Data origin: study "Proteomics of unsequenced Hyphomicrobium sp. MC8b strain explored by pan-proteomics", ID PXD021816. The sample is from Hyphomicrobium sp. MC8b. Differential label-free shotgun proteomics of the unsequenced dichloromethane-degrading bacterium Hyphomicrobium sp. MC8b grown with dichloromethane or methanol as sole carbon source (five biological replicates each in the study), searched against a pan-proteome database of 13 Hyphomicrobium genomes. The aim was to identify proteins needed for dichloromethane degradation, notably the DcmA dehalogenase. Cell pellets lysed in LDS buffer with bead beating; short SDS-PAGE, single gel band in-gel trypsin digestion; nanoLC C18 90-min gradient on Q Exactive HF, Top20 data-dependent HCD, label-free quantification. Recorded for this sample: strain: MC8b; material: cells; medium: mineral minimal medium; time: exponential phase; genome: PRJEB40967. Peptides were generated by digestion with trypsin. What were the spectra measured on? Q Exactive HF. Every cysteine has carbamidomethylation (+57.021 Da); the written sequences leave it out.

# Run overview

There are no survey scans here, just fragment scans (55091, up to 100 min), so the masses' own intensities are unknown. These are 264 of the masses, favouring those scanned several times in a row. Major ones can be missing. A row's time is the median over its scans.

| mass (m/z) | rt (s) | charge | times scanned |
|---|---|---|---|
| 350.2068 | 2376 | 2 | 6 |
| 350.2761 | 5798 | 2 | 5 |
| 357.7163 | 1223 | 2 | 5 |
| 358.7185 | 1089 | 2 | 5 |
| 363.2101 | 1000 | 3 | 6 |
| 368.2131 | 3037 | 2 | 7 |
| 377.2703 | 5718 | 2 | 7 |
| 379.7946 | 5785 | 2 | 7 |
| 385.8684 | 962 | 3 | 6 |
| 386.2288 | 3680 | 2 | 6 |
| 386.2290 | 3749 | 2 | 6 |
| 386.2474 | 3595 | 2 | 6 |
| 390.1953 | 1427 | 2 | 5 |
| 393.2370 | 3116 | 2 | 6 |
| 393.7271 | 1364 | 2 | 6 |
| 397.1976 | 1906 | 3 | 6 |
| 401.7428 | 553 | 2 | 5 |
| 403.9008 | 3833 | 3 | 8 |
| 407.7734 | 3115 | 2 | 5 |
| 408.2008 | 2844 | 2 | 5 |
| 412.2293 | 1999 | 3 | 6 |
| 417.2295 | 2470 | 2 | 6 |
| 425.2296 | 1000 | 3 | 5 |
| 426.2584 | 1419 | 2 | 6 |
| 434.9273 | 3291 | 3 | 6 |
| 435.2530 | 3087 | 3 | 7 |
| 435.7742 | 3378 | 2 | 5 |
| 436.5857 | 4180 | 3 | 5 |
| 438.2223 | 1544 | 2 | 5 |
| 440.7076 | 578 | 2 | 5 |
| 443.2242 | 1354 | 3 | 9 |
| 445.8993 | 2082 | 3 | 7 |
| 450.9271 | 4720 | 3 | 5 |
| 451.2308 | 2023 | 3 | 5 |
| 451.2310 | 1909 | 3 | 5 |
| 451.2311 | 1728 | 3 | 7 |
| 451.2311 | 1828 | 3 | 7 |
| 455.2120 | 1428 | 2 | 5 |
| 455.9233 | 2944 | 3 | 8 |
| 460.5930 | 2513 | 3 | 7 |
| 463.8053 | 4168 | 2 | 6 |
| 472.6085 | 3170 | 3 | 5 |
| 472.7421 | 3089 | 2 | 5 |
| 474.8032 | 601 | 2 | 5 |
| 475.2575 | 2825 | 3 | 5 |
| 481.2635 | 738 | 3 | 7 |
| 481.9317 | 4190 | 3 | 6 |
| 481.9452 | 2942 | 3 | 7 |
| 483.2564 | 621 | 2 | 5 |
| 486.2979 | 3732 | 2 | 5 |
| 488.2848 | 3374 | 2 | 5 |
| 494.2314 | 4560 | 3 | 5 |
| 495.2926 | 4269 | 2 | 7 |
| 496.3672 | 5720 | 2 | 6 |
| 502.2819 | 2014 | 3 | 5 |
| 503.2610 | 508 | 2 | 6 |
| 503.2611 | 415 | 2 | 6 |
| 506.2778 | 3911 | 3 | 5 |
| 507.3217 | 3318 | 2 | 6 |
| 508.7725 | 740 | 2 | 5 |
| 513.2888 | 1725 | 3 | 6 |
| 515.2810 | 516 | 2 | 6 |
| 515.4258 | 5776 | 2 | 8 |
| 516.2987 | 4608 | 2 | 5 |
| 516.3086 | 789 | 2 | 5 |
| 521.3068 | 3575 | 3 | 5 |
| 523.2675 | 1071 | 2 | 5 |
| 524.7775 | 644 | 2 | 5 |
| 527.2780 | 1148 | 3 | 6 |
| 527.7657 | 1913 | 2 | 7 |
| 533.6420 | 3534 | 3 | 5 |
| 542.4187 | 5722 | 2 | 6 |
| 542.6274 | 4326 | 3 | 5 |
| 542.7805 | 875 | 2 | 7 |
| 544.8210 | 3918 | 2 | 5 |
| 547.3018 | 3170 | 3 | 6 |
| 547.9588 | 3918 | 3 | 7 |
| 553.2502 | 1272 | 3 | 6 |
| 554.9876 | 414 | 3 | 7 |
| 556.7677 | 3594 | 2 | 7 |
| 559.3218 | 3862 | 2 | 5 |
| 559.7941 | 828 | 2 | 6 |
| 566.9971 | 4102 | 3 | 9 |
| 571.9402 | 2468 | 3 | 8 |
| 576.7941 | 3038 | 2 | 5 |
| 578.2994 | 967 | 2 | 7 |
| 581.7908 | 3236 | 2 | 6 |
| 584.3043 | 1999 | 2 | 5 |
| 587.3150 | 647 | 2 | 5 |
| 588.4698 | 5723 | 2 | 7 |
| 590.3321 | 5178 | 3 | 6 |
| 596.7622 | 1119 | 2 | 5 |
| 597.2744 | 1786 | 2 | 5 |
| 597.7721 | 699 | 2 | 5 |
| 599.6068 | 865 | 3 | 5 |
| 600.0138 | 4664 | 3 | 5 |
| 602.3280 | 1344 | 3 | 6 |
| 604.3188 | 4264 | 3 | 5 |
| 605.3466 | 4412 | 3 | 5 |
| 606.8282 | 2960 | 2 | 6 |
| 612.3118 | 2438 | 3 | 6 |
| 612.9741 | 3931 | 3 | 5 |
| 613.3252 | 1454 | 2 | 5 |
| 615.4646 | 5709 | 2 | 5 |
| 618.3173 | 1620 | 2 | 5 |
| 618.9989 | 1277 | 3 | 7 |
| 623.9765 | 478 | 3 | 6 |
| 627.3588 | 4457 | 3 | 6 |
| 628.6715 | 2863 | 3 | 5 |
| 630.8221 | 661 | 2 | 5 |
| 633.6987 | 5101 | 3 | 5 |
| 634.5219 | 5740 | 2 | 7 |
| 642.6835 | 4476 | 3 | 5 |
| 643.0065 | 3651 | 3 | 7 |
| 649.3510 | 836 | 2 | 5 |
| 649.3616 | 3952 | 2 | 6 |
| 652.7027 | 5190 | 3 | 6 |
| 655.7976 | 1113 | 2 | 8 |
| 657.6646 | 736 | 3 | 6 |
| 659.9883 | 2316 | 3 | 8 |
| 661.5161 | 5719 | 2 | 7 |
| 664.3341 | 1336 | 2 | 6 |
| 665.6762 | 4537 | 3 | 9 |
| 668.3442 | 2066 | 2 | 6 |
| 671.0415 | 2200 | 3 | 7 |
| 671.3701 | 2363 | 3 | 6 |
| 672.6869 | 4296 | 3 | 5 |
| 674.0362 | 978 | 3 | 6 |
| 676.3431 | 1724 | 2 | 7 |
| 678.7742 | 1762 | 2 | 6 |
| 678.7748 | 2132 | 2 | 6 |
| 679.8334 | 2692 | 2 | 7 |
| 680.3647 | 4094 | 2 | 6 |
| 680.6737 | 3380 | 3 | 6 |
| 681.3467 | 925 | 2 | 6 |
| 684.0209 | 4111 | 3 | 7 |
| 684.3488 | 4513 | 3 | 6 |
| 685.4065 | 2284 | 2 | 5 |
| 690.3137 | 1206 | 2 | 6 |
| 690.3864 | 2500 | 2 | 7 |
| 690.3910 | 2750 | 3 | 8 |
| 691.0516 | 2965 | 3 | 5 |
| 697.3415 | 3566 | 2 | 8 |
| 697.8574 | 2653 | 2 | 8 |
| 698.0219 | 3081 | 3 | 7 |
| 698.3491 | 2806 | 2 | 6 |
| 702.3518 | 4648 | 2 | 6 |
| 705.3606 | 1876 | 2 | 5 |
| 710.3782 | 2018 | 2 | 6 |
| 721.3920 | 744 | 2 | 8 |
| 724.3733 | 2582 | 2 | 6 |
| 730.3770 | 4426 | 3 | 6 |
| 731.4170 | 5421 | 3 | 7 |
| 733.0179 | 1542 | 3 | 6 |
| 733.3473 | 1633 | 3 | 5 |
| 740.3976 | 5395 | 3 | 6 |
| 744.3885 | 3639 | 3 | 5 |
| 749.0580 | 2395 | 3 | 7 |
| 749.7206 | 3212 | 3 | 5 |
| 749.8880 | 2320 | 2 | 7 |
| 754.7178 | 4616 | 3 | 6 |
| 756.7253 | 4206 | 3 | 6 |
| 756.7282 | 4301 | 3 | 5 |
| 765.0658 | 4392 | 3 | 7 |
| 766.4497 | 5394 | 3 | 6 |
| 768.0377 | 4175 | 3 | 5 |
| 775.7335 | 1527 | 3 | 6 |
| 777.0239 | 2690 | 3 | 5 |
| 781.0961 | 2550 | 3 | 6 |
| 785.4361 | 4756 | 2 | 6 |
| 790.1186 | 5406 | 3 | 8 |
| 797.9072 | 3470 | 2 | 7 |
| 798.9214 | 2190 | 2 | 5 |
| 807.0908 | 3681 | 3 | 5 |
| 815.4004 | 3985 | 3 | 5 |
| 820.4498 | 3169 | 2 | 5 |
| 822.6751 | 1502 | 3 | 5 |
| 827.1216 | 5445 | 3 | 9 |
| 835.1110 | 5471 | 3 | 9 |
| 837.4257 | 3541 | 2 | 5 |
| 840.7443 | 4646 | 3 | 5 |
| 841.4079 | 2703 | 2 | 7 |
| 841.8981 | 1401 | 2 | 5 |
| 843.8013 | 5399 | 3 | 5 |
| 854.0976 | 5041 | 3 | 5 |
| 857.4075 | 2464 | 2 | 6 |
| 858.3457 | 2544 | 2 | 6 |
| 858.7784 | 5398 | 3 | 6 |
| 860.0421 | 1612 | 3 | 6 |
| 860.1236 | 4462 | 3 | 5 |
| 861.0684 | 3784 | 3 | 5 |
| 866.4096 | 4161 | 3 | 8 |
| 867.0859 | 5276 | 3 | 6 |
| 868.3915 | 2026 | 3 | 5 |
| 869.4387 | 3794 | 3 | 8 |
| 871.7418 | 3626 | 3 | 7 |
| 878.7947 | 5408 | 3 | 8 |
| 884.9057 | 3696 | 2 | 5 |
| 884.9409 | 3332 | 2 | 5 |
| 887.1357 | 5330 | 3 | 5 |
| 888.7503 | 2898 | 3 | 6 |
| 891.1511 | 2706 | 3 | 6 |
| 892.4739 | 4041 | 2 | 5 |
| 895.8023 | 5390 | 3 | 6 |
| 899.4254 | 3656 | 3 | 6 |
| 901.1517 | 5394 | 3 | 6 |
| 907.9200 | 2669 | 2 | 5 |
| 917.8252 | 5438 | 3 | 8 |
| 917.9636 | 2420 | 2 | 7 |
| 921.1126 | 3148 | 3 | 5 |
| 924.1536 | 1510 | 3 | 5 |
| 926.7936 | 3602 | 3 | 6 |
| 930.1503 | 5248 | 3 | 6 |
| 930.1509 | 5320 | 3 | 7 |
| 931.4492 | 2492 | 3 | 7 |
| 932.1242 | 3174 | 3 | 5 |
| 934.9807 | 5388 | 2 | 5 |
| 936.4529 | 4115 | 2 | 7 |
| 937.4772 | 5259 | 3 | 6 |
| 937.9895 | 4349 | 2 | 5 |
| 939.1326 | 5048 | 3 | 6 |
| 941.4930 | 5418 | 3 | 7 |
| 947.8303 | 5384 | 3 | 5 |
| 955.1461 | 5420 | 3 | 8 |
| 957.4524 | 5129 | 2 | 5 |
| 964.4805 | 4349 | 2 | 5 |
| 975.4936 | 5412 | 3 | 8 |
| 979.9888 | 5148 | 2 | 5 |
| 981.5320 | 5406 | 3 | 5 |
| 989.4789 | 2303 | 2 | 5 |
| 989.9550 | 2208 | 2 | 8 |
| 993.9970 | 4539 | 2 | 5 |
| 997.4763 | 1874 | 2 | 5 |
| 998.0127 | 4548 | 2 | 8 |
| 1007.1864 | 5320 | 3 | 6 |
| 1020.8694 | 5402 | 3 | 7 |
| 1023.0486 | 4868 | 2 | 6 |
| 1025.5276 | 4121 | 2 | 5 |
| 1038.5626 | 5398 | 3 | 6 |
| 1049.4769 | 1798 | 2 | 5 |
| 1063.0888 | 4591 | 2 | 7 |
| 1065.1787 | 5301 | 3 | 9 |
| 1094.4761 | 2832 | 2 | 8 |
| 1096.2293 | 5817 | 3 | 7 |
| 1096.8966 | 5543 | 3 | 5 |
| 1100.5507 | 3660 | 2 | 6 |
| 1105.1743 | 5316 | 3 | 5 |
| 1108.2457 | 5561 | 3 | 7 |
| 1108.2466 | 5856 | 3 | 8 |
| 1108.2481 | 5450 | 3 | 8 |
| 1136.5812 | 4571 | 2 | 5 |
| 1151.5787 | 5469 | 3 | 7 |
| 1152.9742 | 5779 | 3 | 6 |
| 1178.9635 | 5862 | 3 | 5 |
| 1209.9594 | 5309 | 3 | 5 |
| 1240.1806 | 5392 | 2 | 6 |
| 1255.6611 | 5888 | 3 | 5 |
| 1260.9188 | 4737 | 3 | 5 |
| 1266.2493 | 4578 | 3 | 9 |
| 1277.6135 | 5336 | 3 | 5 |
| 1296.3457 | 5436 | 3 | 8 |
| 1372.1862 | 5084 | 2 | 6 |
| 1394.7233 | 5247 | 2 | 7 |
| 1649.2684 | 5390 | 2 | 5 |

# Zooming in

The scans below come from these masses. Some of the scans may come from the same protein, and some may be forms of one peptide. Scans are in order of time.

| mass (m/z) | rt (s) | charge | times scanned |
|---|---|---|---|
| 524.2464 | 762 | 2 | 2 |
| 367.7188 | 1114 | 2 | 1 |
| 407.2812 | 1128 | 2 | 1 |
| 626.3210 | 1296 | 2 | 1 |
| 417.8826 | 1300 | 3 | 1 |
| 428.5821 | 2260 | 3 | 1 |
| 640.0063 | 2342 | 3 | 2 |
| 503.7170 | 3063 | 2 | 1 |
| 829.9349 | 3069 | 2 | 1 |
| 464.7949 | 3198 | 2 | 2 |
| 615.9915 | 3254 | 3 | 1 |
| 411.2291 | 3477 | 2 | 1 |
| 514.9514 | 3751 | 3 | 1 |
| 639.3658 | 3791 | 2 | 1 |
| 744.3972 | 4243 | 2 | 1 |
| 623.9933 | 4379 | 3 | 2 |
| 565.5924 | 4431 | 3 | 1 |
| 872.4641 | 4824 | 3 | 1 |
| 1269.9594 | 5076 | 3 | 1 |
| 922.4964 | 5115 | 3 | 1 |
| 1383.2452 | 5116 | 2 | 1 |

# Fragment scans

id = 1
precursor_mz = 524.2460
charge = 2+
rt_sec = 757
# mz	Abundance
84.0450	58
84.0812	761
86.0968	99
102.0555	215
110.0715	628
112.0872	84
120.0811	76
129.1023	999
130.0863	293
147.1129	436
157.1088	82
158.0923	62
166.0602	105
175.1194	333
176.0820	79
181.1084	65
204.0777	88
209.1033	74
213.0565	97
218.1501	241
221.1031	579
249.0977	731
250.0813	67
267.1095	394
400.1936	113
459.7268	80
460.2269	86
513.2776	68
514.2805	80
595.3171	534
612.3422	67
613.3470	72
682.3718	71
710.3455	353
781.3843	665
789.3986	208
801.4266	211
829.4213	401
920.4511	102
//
Peak assignments: b2-H2O = 249.0977, y7 = 781.3843, immonium H = 110.0715, y5 = 595.3171, b2 = 267.1095, y6 = 710.3455, y1 = 175.1194, a1 = 102.0555, y8++ iso1 = 460.2269, immonium R-NH3 = 112.0872, y1-H2O = 157.1088, y8++ = 459.7268, immonium F = 120.0811, internal HA = 209.1033, internal HA-CO = 181.1084, y1-NH3 = 158.0923, immonium E-H2O = 84.0450
Candidates:
* EHADTTAFR (prob. 0.99)

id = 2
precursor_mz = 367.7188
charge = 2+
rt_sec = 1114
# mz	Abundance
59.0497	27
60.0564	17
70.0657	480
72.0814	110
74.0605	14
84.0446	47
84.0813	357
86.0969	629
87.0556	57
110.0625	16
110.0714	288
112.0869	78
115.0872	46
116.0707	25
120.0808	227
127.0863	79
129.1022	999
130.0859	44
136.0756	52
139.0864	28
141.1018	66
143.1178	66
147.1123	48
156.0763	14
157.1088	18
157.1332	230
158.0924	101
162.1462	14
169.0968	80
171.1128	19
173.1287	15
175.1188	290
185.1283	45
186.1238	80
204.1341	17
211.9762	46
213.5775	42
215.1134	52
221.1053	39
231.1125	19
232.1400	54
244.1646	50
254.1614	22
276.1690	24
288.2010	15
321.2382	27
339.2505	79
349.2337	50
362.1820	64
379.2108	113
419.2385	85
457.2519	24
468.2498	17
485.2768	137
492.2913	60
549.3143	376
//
Peak assignments: immonium L/I = 86.0969, y5 = 549.3143, immonium K-NH3 = 84.0813, y1 = 175.1188, immonium F = 120.0808, y3 = 379.2108, y1-NH3 = 158.0924, b2 = 186.1238, b2-NH3 = 169.0968, immonium R-NH3 = 112.0869, y3-NH3 = 362.1820, y4 = 492.2913, y2 = 232.1400, y2-NH3 = 215.1134, y1-H2O = 157.1088
Candidates:
* GKGIFGR (prob. 0.85)

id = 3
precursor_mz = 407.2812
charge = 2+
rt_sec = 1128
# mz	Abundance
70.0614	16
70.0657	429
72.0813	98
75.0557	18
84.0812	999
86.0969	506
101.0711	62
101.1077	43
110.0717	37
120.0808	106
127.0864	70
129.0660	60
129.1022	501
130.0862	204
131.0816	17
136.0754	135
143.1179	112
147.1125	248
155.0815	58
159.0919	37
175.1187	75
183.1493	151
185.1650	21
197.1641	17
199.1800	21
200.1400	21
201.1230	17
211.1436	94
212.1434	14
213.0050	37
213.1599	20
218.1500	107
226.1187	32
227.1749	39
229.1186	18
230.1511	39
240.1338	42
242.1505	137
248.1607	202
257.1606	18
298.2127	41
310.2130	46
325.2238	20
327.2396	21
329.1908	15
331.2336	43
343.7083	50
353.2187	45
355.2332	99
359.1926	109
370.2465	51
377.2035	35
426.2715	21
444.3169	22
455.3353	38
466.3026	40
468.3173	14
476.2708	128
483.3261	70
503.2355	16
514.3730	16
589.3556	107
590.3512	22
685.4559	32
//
Peak assignments: immonium K-NH3 = 84.0812, immonium L/I = 86.0969, y1-H2O = 129.1022, y1 = 147.1125, y1-NH3 = 130.0862, internal GAI = 242.1505, y2 = 218.1500, internal GAIL = 355.2332, b5 = 483.3261, b4 = 370.2465, b4-NH3 = 353.2187, y3 = 331.2336, a1 = 101.1077, b3-NH3 = 240.1338, internal AIL = 298.2127, b5-NH3 = 466.3026, a5 = 455.3353, y7 = 685.4559, y4 = 444.3169, y2-H2O = 200.1400, b7-H2O++ = 325.2238, b3 = 257.1606, y2-NH3 = 201.1230
Candidates:
* KGAILLAK (prob. 0.99)
Source protein: Uncharacterized protein (SAMN04488557_2678, A0A1I7NPS6, Hyphomicrobium facile)

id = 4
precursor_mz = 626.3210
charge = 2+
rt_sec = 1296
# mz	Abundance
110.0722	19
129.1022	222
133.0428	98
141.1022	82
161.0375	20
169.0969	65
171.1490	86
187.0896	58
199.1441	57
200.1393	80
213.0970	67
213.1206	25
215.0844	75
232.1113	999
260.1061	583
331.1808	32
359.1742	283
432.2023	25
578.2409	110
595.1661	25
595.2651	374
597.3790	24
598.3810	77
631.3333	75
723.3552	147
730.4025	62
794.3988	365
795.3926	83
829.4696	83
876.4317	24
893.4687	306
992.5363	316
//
Peak assignments: a2 = 232.1113, b2 = 260.1061, y4 = 595.2651, y6 = 794.3988, y8 = 992.5363, y7 = 893.4687, b3 = 359.1742, y5 = 723.3552, y4-NH3 = 578.2409, a1 = 133.0428, internal VV-CO = 171.1490, internal AK = 200.1393, internal VV = 199.1441, a3 = 331.1808, y7-NH3 = 876.4317
Candidates:
* CVVVAKPCRY (prob. 0.99)
Source protein: Uncharacterized protein (SAMN04488557_2678, A0A1I7NPS6, Hyphomicrobium facile)

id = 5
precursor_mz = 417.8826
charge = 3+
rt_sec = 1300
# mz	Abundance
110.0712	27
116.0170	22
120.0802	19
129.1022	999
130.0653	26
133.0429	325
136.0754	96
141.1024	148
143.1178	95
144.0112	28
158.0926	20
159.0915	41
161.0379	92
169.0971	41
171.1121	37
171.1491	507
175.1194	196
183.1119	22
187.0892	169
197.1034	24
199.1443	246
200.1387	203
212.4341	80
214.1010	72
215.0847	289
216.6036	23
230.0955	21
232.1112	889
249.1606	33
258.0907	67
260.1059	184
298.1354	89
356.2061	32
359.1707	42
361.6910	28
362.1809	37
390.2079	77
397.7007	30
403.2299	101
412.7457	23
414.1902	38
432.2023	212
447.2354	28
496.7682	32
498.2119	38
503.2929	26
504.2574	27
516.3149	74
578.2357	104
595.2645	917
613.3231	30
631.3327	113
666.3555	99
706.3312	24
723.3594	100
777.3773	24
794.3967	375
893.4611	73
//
The same neutral mass as scan 4, in a different charge state and at about the same time. Recurring here: scan 4's b2, b3, y4, y5, y6 and y7.
Peak assignments: y4 = 595.2645, a2 = 232.1112, internal VV-CO = 171.1491, y6 = 794.3967, a1 = 133.0429, internal VV = 199.1443, internal AK = 200.1387, b2 = 260.1059, y4-NH3 = 578.2357, y5 = 723.3594, immonium Y = 136.0754, internal VA-CO = 143.1178, y4++ = 298.1354, y7 = 893.4611, internal PC = 258.0907, b3 = 359.1707, internal PCR = 414.1902, y3 = 498.2119, internal VA = 171.1121, y5++ = 362.1809, y8++ = 496.7682, y6++ = 397.7007, y7++ = 447.2354, y5-NH3 = 706.3312, y6-NH3 = 777.3773, internal PC-CO = 230.0955
Candidates:
* CVVVAKPCRY (prob. 0.99)
Source protein: Uncharacterized protein (SAMN04488557_2678, A0A1I7NPS6, Hyphomicrobium facile)

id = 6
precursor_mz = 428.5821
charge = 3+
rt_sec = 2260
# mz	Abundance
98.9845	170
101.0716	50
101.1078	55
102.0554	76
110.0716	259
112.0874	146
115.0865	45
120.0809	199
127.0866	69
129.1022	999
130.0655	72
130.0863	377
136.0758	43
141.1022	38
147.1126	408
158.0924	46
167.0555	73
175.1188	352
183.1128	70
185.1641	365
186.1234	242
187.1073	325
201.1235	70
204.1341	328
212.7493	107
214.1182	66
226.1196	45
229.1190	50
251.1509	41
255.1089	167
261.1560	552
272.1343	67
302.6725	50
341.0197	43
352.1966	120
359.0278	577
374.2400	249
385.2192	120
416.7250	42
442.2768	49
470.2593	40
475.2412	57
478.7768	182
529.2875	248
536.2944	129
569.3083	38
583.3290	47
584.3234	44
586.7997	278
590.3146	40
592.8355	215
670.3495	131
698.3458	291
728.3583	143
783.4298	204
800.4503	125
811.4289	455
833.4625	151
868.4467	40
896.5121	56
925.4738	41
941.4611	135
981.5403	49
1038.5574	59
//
Peak assignments: y1-H2O = 129.1022, y3 = 261.1560, y1 = 147.1126, y1-NH3 = 130.0863, a2 = 185.1641, y2 = 204.1341, y2-NH3 = 187.1073, y2-H2O = 186.1234, y11++ = 592.8355, y8-NH3 = 783.4298, y9++ = 478.7768, immonium R-NH3 = 112.0874, y10++ = 536.2944, y8 = 800.4503, internal LDR = 385.2192, internal VGG = 214.1182, immonium K = 101.1078, y11-NH3++ = 584.3234, y6 = 590.3146
Candidates:
* VLDRPLSE(me)VGGK (prob. 0.55)
Source protein: Porphobilinogen deaminase (hemC, A0A1I7NTV0, Hyphomicrobium facile), if the peptide is right

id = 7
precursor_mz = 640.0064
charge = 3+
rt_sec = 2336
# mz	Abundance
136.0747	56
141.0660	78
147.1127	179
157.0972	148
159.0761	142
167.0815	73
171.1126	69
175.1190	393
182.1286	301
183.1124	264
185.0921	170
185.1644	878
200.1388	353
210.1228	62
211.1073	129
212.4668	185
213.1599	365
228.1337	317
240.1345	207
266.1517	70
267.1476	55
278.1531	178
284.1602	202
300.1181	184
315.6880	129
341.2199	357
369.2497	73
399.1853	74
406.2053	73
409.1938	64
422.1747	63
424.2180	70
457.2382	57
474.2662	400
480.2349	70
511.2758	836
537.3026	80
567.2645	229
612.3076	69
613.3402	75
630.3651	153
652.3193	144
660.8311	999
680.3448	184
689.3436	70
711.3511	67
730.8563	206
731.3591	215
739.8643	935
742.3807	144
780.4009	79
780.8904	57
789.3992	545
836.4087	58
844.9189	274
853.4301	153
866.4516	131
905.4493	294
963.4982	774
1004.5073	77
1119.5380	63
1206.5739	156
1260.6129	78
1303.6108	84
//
Peak assignments: y11++ = 660.8311, y13++ = 739.8643, a2 = 185.1644, y8++ = 511.2758, y14++ = 789.3992, y1 = 175.1190, b2 = 213.1599, b3 = 341.2199, internal VQ-CO = 200.1388, internal VQ = 228.1337, y7-NH3 = 905.4493, y15-NH3++ = 844.9189, y13-NH3++ = 731.3591, y13-H2O++ = 730.8563, internal PSD = 300.1181, internal PS = 185.0921, y10-NH3 = 1206.5739, y5 = 630.3651, y15++ = 853.4301, internal VG = 157.0972, y11-NH3++ = 652.3193, y6-NH3 = 742.3807, internal GT = 159.0761, y5++ = 315.6880, y14-H2O++ = 780.4009, internal GT-H2O = 141.0660, y8-NH3 = 1004.5073, y5-NH3 = 613.3402, internal PSDV = 399.1853, internal PS-H2O = 167.0815, y10++ = 612.3076, y12++ = 711.3511, y9-NH3 = 1119.5380, y14-NH3++ = 780.8904, immonium Y = 136.0747
Candidates:
* IVQVGTPSDVYER(me)PTSR (prob. 0.45)
* IVQVGTPSDVYERPTSR(me) (prob. 0.15)
Source protein: Putative spermidine/putrescine transport system ATP-binding protein (SAMN04488557_2571, A0A1I7NLC8, Hyphomicrobium facile), if the peptide is right

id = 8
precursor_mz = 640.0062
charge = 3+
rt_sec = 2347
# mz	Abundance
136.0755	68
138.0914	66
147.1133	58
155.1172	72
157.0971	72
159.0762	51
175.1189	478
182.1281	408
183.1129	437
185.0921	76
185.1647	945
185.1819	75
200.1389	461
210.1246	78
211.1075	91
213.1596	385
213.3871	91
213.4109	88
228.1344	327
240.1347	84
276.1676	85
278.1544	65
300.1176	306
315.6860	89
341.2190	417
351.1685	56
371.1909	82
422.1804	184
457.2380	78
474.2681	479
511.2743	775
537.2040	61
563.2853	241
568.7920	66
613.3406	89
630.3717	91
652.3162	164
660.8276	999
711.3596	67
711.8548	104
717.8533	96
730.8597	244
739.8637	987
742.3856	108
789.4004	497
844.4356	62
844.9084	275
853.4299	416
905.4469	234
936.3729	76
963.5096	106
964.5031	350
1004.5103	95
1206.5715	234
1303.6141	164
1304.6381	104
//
Peak assignments: y11++ = 660.8276, y13++ = 739.8637, a2 = 185.1647, y8++ = 511.2743, y14++ = 789.4004, y4 = 474.2681, internal VQ-CO = 200.1389, b3 = 341.2190, y15++ = 853.4299, b2 = 213.1596, internal VQ = 228.1344, internal PSD = 300.1176, y15-NH3++ = 844.9084, y13-H2O++ = 730.8597, y10-NH3 = 1206.5715, y7-NH3 = 905.4469, y11-NH3 = 1303.6141, y11-NH3++ = 652.3162, y6-NH3 = 742.3856, y12++ iso1 = 711.8548, y8-NH3 = 1004.5103, y5 = 630.3717, y5-NH3 = 613.3406, y5++ = 315.6860, y2 = 276.1676, y4-NH3 = 457.2380, internal PS = 185.0921, internal VG = 157.0971, immonium Y = 136.0755, y12++ = 711.3596, y9++ = 568.7920, y15-H2O++ = 844.4356, internal GT = 159.0762
Candidates:
* IVQVGTPSDVYERPTSR(me) (prob. 0.30)
* IVQVGTPSDVYER(me)PTSR (prob. 0.30)
* IVQVGTPSDVYE(me)RPTSR (prob. 0.05)
Source protein: Putative spermidine/putrescine transport system ATP-binding protein (SAMN04488557_2571, A0A1I7NLC8, Hyphomicrobium facile), if the peptide is right

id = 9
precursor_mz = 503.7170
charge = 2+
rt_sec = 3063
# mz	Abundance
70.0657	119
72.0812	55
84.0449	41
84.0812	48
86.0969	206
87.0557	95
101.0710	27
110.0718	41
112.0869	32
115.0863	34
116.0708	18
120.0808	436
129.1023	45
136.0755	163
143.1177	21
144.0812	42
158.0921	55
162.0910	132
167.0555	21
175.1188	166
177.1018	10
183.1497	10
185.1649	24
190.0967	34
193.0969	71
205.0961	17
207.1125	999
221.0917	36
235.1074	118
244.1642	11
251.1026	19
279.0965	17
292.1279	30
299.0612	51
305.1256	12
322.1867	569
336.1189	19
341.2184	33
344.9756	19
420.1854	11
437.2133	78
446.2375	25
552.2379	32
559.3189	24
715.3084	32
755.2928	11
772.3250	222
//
Peak assignments: a2 = 207.1125, y2 = 322.1867, immonium F = 120.0808, y6 = 772.3250, y1 = 175.1188, immonium Y = 136.0755, b2 = 235.1074, y3 = 437.2133, internal GY-CO = 193.0969, y1-NH3 = 158.0921, internal GY = 221.0917, y5 = 715.3084, immonium R-NH3 = 112.0869, y4 = 552.2379, b3 = 292.1279, internal YD-CO = 251.1026, internal GYD = 336.1189, internal YD = 279.0965, internal FG = 205.0961, y3-NH3 = 420.1854, y6-NH3 = 755.2928, internal FG-CO = 177.1018
Candidates:
* SFGYDDFR (prob. 0.99)
Source protein: Carboxynorspermidine/carboxyspermidine decarboxylase (SAMN04488557_4190, A0A1I7NX00, Hyphomicrobium facile)

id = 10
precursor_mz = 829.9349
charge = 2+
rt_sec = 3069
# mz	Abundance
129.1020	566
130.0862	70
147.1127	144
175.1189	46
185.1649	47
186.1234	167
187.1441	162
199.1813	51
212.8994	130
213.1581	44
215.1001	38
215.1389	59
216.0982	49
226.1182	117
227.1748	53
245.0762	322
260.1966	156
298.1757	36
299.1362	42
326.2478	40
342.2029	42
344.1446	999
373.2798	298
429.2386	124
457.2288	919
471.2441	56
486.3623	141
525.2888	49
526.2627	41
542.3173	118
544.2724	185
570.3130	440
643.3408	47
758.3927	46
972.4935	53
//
Peak assignments: none made
Candidates: none found

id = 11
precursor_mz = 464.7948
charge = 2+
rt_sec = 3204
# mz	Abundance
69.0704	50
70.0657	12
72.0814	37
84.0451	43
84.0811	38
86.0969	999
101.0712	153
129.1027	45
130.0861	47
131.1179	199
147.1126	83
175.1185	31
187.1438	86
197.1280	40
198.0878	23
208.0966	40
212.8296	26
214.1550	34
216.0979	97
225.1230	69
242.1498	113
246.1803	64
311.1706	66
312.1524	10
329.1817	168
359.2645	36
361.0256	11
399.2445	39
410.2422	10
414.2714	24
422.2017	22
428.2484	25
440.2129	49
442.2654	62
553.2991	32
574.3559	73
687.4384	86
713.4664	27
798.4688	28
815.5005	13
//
Peak assignments: immonium L/I = 86.0969, b4 = 329.1817, b3 = 242.1498, internal SAG = 216.0979, y7 = 687.4384, y1 = 147.1126, b4-H2O = 311.1706, y2 = 246.1803, y1-NH3 = 130.0861, y1-H2O = 129.1027, immonium K-NH3 = 84.0811, immonium V = 72.0814, y3 = 359.2645, a3 = 214.1550, internal SAG-H2O = 198.0878
Candidates:
* AAVSAGLLVK (prob. 0.75)

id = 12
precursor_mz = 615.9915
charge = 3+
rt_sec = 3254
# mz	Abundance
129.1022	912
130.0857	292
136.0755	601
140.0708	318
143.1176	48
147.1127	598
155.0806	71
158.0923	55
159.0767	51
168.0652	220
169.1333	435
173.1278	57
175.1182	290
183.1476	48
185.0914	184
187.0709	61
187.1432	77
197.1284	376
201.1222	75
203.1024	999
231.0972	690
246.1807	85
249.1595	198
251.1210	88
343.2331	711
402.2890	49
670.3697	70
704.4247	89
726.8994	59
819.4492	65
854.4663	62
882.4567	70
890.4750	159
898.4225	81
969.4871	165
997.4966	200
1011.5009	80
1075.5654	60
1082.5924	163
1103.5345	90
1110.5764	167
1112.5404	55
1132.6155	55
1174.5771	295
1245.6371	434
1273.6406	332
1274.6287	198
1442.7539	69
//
Peak assignments: none made
Candidates: no confident match

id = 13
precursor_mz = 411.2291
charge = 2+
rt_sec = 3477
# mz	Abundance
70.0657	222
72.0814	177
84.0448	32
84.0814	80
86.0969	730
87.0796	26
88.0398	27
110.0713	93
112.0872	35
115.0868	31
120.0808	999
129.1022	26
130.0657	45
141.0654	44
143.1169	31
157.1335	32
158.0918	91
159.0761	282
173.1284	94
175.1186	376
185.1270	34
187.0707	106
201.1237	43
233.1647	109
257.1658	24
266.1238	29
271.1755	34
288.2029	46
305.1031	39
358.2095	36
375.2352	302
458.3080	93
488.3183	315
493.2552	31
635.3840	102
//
Peak assignments: immonium F = 120.0808, immonium L/I = 86.0969, y1 = 175.1186, y4 = 488.3183, y3 = 375.2352, a2 = 159.0761, b2 = 187.0707, y5 = 635.3840, internal IS-CO = 173.1284, y1-NH3 = 158.0918, y2 = 288.2029, internal IS = 201.1237, y3-NH3 = 358.2095, immonium R-NH3 = 112.0872, y2-NH3 = 271.1755, a1 = 88.0398
Candidates:
* DAFISLR (prob. 0.99)
Source protein: Porphobilinogen deaminase (hemC, A0A1I7NTV0, Hyphomicrobium facile)

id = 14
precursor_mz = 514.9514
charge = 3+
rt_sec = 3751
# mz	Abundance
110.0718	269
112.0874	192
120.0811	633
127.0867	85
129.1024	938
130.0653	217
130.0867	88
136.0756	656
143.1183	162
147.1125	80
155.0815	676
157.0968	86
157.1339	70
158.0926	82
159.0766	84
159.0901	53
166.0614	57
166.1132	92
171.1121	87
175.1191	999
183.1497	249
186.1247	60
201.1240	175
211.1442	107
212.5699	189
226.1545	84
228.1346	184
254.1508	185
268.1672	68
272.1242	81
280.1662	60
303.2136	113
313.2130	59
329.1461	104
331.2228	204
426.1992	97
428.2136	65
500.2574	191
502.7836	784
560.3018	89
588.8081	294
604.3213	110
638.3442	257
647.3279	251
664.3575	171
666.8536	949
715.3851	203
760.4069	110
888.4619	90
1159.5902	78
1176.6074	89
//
Peak assignments: y1 = 175.1191, y12++ = 666.8536, internal GV-CO = 129.1024, y8++ = 502.7836, internal PG = 155.0815, immonium F = 120.0811, y10++ = 588.8081, b7 = 638.3442, y5-NH3 = 647.3279, a2 = 183.1497, y2 = 331.2228, y13++ = 715.3851, immonium R-NH3 = 112.0874, y4-NH3 = 500.2574, internal PGV = 254.1508, internal VQ = 228.1346, y5 = 664.3575, y6-NH3 = 760.4069, b2 = 211.1442, internal GVGD = 329.1461, internal PGVGD = 426.1992, y2++ = 166.1132, y7-NH3 = 888.4619, y10 = 1176.6074, y9++ = 560.3018, internal GV = 157.0968, internal PG-CO = 127.0867, y1-NH3 = 158.0926, internal VGD = 272.1242, y10-NH3 = 1159.5902, b3 = 268.1672
Candidates:
* LPGVGDVQIFGERR (prob. 0.99)
Source protein: Efflux pump membrane transporter (SAMN04488557_3194, A0A1I7NSB5, Hyphomicrobium facile)

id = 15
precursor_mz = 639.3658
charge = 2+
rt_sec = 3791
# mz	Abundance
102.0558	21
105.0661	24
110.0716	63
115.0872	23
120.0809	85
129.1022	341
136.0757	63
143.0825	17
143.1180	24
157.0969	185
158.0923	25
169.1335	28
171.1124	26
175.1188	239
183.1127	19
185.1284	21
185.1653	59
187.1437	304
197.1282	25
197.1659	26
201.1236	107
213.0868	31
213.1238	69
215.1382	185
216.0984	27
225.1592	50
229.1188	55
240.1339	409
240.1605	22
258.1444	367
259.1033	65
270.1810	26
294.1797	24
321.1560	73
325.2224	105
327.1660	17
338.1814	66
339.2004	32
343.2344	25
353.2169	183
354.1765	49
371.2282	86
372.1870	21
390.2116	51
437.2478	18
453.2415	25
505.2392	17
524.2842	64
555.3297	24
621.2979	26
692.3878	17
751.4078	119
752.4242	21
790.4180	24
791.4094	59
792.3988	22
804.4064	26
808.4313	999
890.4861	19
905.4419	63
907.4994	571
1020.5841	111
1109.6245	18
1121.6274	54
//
Peak assignments: y7 = 808.4313, y8 = 907.4994, b3-H2O = 240.1339, b3 = 258.1444, a2 = 129.1022, internal TL-CO = 187.1437, y1 = 175.1188, b2 = 157.0969, internal TL = 215.1382, b4-H2O = 353.2169, y6 = 751.4078, y9 = 1020.5841, internal VT = 201.1236, b4 = 371.2282, y2-NH3 = 321.1560, y2 = 338.1814, y4 = 524.2842, immonium Y = 136.0757, y7-NH3 = 791.4094, y10 = 1121.6274, y5-NH3 = 621.2979, internal LVG = 270.1810, internal GI = 171.1124, internal TL-H2O = 197.1282, y1-NH3 = 158.0923, a4 = 343.2344, internal GI-CO = 143.1180, y7-H2O = 790.4180, internal GINS = 372.1870, internal VT-H2O = 183.1127, y3 = 437.2478
Candidates:
* GVTLVGINSVYR (prob. 0.99)
Source protein: Putative quinone oxidoreductase, YhdH/YhfP family (SAMN04488557_1895, A0A1I7NEZ9, Hyphomicrobium facile)

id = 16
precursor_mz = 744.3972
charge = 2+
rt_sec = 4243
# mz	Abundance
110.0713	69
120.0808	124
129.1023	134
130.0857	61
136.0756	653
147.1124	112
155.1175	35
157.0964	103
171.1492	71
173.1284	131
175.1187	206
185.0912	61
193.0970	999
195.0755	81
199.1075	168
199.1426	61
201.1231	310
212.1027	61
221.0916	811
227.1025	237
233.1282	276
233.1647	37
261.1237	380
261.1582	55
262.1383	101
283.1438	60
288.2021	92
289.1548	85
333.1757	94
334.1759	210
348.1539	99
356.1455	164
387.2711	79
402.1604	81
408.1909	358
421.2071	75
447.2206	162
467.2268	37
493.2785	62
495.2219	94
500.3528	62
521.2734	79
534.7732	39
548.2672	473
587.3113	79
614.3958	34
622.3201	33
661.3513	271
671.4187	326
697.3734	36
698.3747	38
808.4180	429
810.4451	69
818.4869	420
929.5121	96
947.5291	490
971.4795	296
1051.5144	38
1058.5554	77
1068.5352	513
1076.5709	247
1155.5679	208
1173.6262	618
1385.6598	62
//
Peak assignments: y10 = 1173.6262, y8 = 947.5291, y7 = 818.4869, y6 = 671.4187, b2 = 201.1231, y9 = 1076.5709, internal PEE = 356.1455, a2 = 173.1284, immonium F = 120.0808, y8-H2O = 929.5121, y2 = 288.2021, y10++ = 587.3113, y3 = 387.2711, y9-H2O = 1058.5554, y4 = 500.3528, y5 = 614.3958
Candidates:
* LSNPEEFGNIVVR(me) (prob. 0.30)
Source protein: Efflux pump membrane transporter (SAMN04488557_3194, A0A1I7NSB5, Hyphomicrobium facile), if the peptide is right

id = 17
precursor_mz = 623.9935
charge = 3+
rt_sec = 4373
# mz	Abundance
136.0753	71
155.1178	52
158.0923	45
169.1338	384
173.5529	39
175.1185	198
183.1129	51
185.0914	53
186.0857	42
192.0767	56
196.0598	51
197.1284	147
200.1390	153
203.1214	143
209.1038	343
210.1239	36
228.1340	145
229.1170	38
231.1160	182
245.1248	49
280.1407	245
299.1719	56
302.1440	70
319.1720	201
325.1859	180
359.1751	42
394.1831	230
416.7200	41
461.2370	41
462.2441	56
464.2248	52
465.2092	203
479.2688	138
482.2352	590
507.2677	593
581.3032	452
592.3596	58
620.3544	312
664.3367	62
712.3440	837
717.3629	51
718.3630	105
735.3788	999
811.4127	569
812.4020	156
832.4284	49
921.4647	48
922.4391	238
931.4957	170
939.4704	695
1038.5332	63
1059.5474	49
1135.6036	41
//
Peak assignments: none made
Candidates: unidentified

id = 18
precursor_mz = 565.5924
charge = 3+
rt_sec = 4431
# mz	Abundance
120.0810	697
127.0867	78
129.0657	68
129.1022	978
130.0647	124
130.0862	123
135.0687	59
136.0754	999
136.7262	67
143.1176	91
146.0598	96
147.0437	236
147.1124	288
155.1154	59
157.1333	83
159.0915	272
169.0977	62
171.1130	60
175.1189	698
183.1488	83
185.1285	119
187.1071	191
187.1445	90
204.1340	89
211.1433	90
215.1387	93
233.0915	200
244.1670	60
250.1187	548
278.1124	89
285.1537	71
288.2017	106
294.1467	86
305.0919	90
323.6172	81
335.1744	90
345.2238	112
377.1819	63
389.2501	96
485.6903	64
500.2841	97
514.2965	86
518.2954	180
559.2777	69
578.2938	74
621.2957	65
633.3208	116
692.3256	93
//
Peak assignments: none made
Candidates: none found

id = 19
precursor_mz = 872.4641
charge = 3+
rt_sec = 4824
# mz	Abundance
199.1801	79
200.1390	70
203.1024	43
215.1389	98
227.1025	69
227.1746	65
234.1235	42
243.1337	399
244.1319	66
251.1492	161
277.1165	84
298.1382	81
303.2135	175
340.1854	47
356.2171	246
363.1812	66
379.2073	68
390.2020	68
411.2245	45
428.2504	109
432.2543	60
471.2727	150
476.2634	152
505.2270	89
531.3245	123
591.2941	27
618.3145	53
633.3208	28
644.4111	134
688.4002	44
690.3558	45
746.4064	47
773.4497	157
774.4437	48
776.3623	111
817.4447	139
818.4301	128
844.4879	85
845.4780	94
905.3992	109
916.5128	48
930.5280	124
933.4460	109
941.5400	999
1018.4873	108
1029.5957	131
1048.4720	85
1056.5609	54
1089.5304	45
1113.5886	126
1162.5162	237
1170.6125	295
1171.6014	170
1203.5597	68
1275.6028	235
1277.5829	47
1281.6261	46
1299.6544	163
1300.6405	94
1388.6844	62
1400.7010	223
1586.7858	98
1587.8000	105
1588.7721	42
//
Peak assignments: y8 = 941.5400, internal EI = 243.1337, y11 = 1170.6125, y13 = 1400.7010, y2 = 303.2135, y12 = 1299.6544, y6 = 773.4497, y8++ = 471.2727, b7 = 817.4447, y5 = 644.4111, b9 = 1029.5957, y10 = 1113.5886, b8 = 930.5280, y4 = 531.3245, b4 = 428.2504, y14 iso1 = 1587.8000, internal EI-CO = 215.1389, y14 = 1586.7858, internal DLFE = 505.2270, y7 = 844.4879, internal FE = 277.1165, internal PAE = 298.1382, internal AK = 200.1390, internal LFE = 390.2020, y3 = 432.2543, y9 = 1056.5609, b4-NH3 = 411.2245, b6 = 688.4002
Candidates:
* IAKDLFEIVWTEGGDPAEIVEKR (prob. 0.99)

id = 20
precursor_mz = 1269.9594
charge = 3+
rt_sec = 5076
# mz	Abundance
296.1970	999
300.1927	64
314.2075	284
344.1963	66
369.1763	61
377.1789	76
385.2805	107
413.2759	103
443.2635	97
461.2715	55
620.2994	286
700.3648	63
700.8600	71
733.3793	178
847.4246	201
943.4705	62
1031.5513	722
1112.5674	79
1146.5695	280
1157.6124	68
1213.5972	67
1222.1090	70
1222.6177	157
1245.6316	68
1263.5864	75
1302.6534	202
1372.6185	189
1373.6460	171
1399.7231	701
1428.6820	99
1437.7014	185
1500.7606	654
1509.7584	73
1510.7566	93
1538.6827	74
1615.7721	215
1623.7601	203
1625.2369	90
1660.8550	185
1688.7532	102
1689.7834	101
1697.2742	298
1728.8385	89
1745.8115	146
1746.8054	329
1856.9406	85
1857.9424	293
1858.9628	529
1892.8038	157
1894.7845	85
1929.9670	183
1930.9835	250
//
Peak assignments: none made
Candidates: not identified

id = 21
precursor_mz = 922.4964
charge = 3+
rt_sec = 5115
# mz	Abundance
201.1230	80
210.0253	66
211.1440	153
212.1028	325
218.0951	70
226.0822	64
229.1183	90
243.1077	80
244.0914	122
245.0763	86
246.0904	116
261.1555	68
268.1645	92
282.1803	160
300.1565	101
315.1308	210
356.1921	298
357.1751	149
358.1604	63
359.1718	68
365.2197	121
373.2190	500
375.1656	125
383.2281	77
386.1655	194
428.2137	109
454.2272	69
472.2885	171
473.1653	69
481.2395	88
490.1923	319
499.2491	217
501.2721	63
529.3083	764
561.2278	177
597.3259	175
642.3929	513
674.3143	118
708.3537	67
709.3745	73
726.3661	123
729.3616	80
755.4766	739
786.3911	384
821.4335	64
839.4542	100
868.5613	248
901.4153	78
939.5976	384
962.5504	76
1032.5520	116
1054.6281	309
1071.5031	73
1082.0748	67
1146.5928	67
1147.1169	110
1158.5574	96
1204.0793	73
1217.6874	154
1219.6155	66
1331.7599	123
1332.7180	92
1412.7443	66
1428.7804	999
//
Peak assignments: y13 = 1428.7804, y5 = 529.3083, y7 = 755.4766, y6 = 642.3929, y3 = 373.2190, y9 = 939.5976, internal PN = 212.1028, internal PNYD = 490.1923, y10 = 1054.6281, y3-NH3 = 356.1921, y8 = 868.5613, b5 = 499.2491, internal DQA = 315.1308, internal DQAA = 386.1655, internal PNYDA = 561.2278, internal PIATVD = 597.3259, y4 = 472.2885, internal API = 282.1803, y11 = 1217.6874, internal PI = 211.1440, b3 = 357.1751, internal PNY = 375.1656, internal DQ = 244.0914, internal PNYDAI = 674.3143, b4 = 428.2137, internal DAI = 300.1565, b2 = 229.1183, b5-H2O = 481.2395, internal DE = 245.0763, a2 = 201.1230, internal PIAT = 383.2281, internal ELPN = 454.2272, internal DEL = 358.1604
Candidates:
* LDQAAPIATVDELPNYDAIIIGVPTR (prob. 0.99)

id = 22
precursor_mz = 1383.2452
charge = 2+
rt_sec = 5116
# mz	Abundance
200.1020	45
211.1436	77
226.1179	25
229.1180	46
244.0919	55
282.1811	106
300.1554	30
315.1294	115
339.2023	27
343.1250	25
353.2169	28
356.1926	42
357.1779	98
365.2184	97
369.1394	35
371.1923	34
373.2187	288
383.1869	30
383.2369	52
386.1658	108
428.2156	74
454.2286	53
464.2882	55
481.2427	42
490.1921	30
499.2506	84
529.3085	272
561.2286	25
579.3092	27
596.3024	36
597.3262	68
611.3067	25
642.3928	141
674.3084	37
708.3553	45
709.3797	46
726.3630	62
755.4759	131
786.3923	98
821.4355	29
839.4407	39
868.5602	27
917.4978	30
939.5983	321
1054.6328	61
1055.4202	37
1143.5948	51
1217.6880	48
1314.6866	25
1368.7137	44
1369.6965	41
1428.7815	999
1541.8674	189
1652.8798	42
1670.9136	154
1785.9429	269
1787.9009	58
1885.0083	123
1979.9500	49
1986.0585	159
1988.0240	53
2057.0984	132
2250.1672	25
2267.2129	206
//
Same neutral mass as scan 21, in a different charge state and at about the same time. The peaks in common include scan 21's y5, y6, y7, y8, y9, y10, y11 and y13.
Peak assignments: y13 = 1428.7815, y9 = 939.5983, y3 = 373.2187, y5 = 529.3085, y16 = 1785.9429, y21 = 2267.2129, y14 = 1541.8674, y18 = 1986.0585, y15 = 1670.9136, y6 = 642.3928, y19 = 2057.0984, y7 = 755.4759, y17 = 1885.0083, internal DQA = 315.1294, internal DQAA = 386.1658, internal API = 282.1811, b3 = 357.1779, b5 = 499.2506, internal PI = 211.1436, b4 = 428.2156, internal PIATVD = 597.3262, y10 = 1054.6328, internal DQ = 244.0919, internal ELPN = 454.2286, y11 = 1217.6880, b2 = 229.1180, internal QA = 200.1020, y3-NH3 = 356.1926, b5-H2O = 481.2427, b6 = 596.3024, internal PNYD = 490.1921, internal DAI = 300.1554, internal AAPI = 353.2169, y8 = 868.5602, internal PNYDA = 561.2286
Candidates:
* LDQAAPIATVDELPNYDAIIIGVPTR (prob. 0.99)

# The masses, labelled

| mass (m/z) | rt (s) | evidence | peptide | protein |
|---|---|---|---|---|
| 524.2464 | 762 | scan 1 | EHADTTAFR | - |
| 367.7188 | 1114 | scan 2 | GKGIFGR | - |
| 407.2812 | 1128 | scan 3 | KGAILLAK | Uncharacterized protein (A0A1I7NPS6) |
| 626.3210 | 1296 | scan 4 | CVVVAKPCRY | Uncharacterized protein (A0A1I7NPS6) |
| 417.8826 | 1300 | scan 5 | CVVVAKPCRY | Uncharacterized protein (A0A1I7NPS6) |
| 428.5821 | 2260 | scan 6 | VLDRPLSE(me)VGGK (uncertain) | hemC, if the peptide is right |
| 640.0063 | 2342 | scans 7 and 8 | IVQVGTPSDVYER(me)PTSR (only a guess) | Putative spermidine/putrescine transport system ATP-binding protein (A0A1I7NLC8), if the peptide is right |
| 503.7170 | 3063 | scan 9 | SFGYDDFR | Carboxynorspermidine/carboxyspermidine decarboxylase (A0A1I7NX00) |
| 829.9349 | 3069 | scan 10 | unassigned | - |
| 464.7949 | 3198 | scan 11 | AAVSAGLLVK (uncertain) | - |
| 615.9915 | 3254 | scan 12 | unassigned | - |
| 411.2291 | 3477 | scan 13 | DAFISLR | hemC |
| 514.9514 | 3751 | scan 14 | LPGVGDVQIFGERR | Efflux pump membrane transporter (A0A1I7NSB5) |
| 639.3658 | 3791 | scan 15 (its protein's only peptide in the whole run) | GVTLVGINSVYR | Putative quinone oxidoreductase, YhdH/YhfP family (A0A1I7NEZ9) (rests on one peptide) |
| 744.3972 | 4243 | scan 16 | LSNPEEFGNIVVR(me) (only a guess) | Efflux pump membrane transporter (A0A1I7NSB5), if the peptide is right |
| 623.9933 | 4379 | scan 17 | unassigned | - |
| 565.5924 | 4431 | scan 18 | unassigned | - |
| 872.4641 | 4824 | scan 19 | IAKDLFEIVWTEGGDPAEIVEKR | - |
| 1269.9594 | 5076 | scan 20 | unassigned | - |
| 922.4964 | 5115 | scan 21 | LDQAAPIATVDELPNYDAIIIGVPTR | - |
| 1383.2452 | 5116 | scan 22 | LDQAAPIATVDELPNYDAIIIGVPTR | - |

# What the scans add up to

- Scans 3, 4 and 5: 2 peptides of Uncharacterized protein (SAMN04488557_2678, A0A1I7NPS6, Hyphomicrobium facile). These scans cover residues 88-105 of its 105 residues.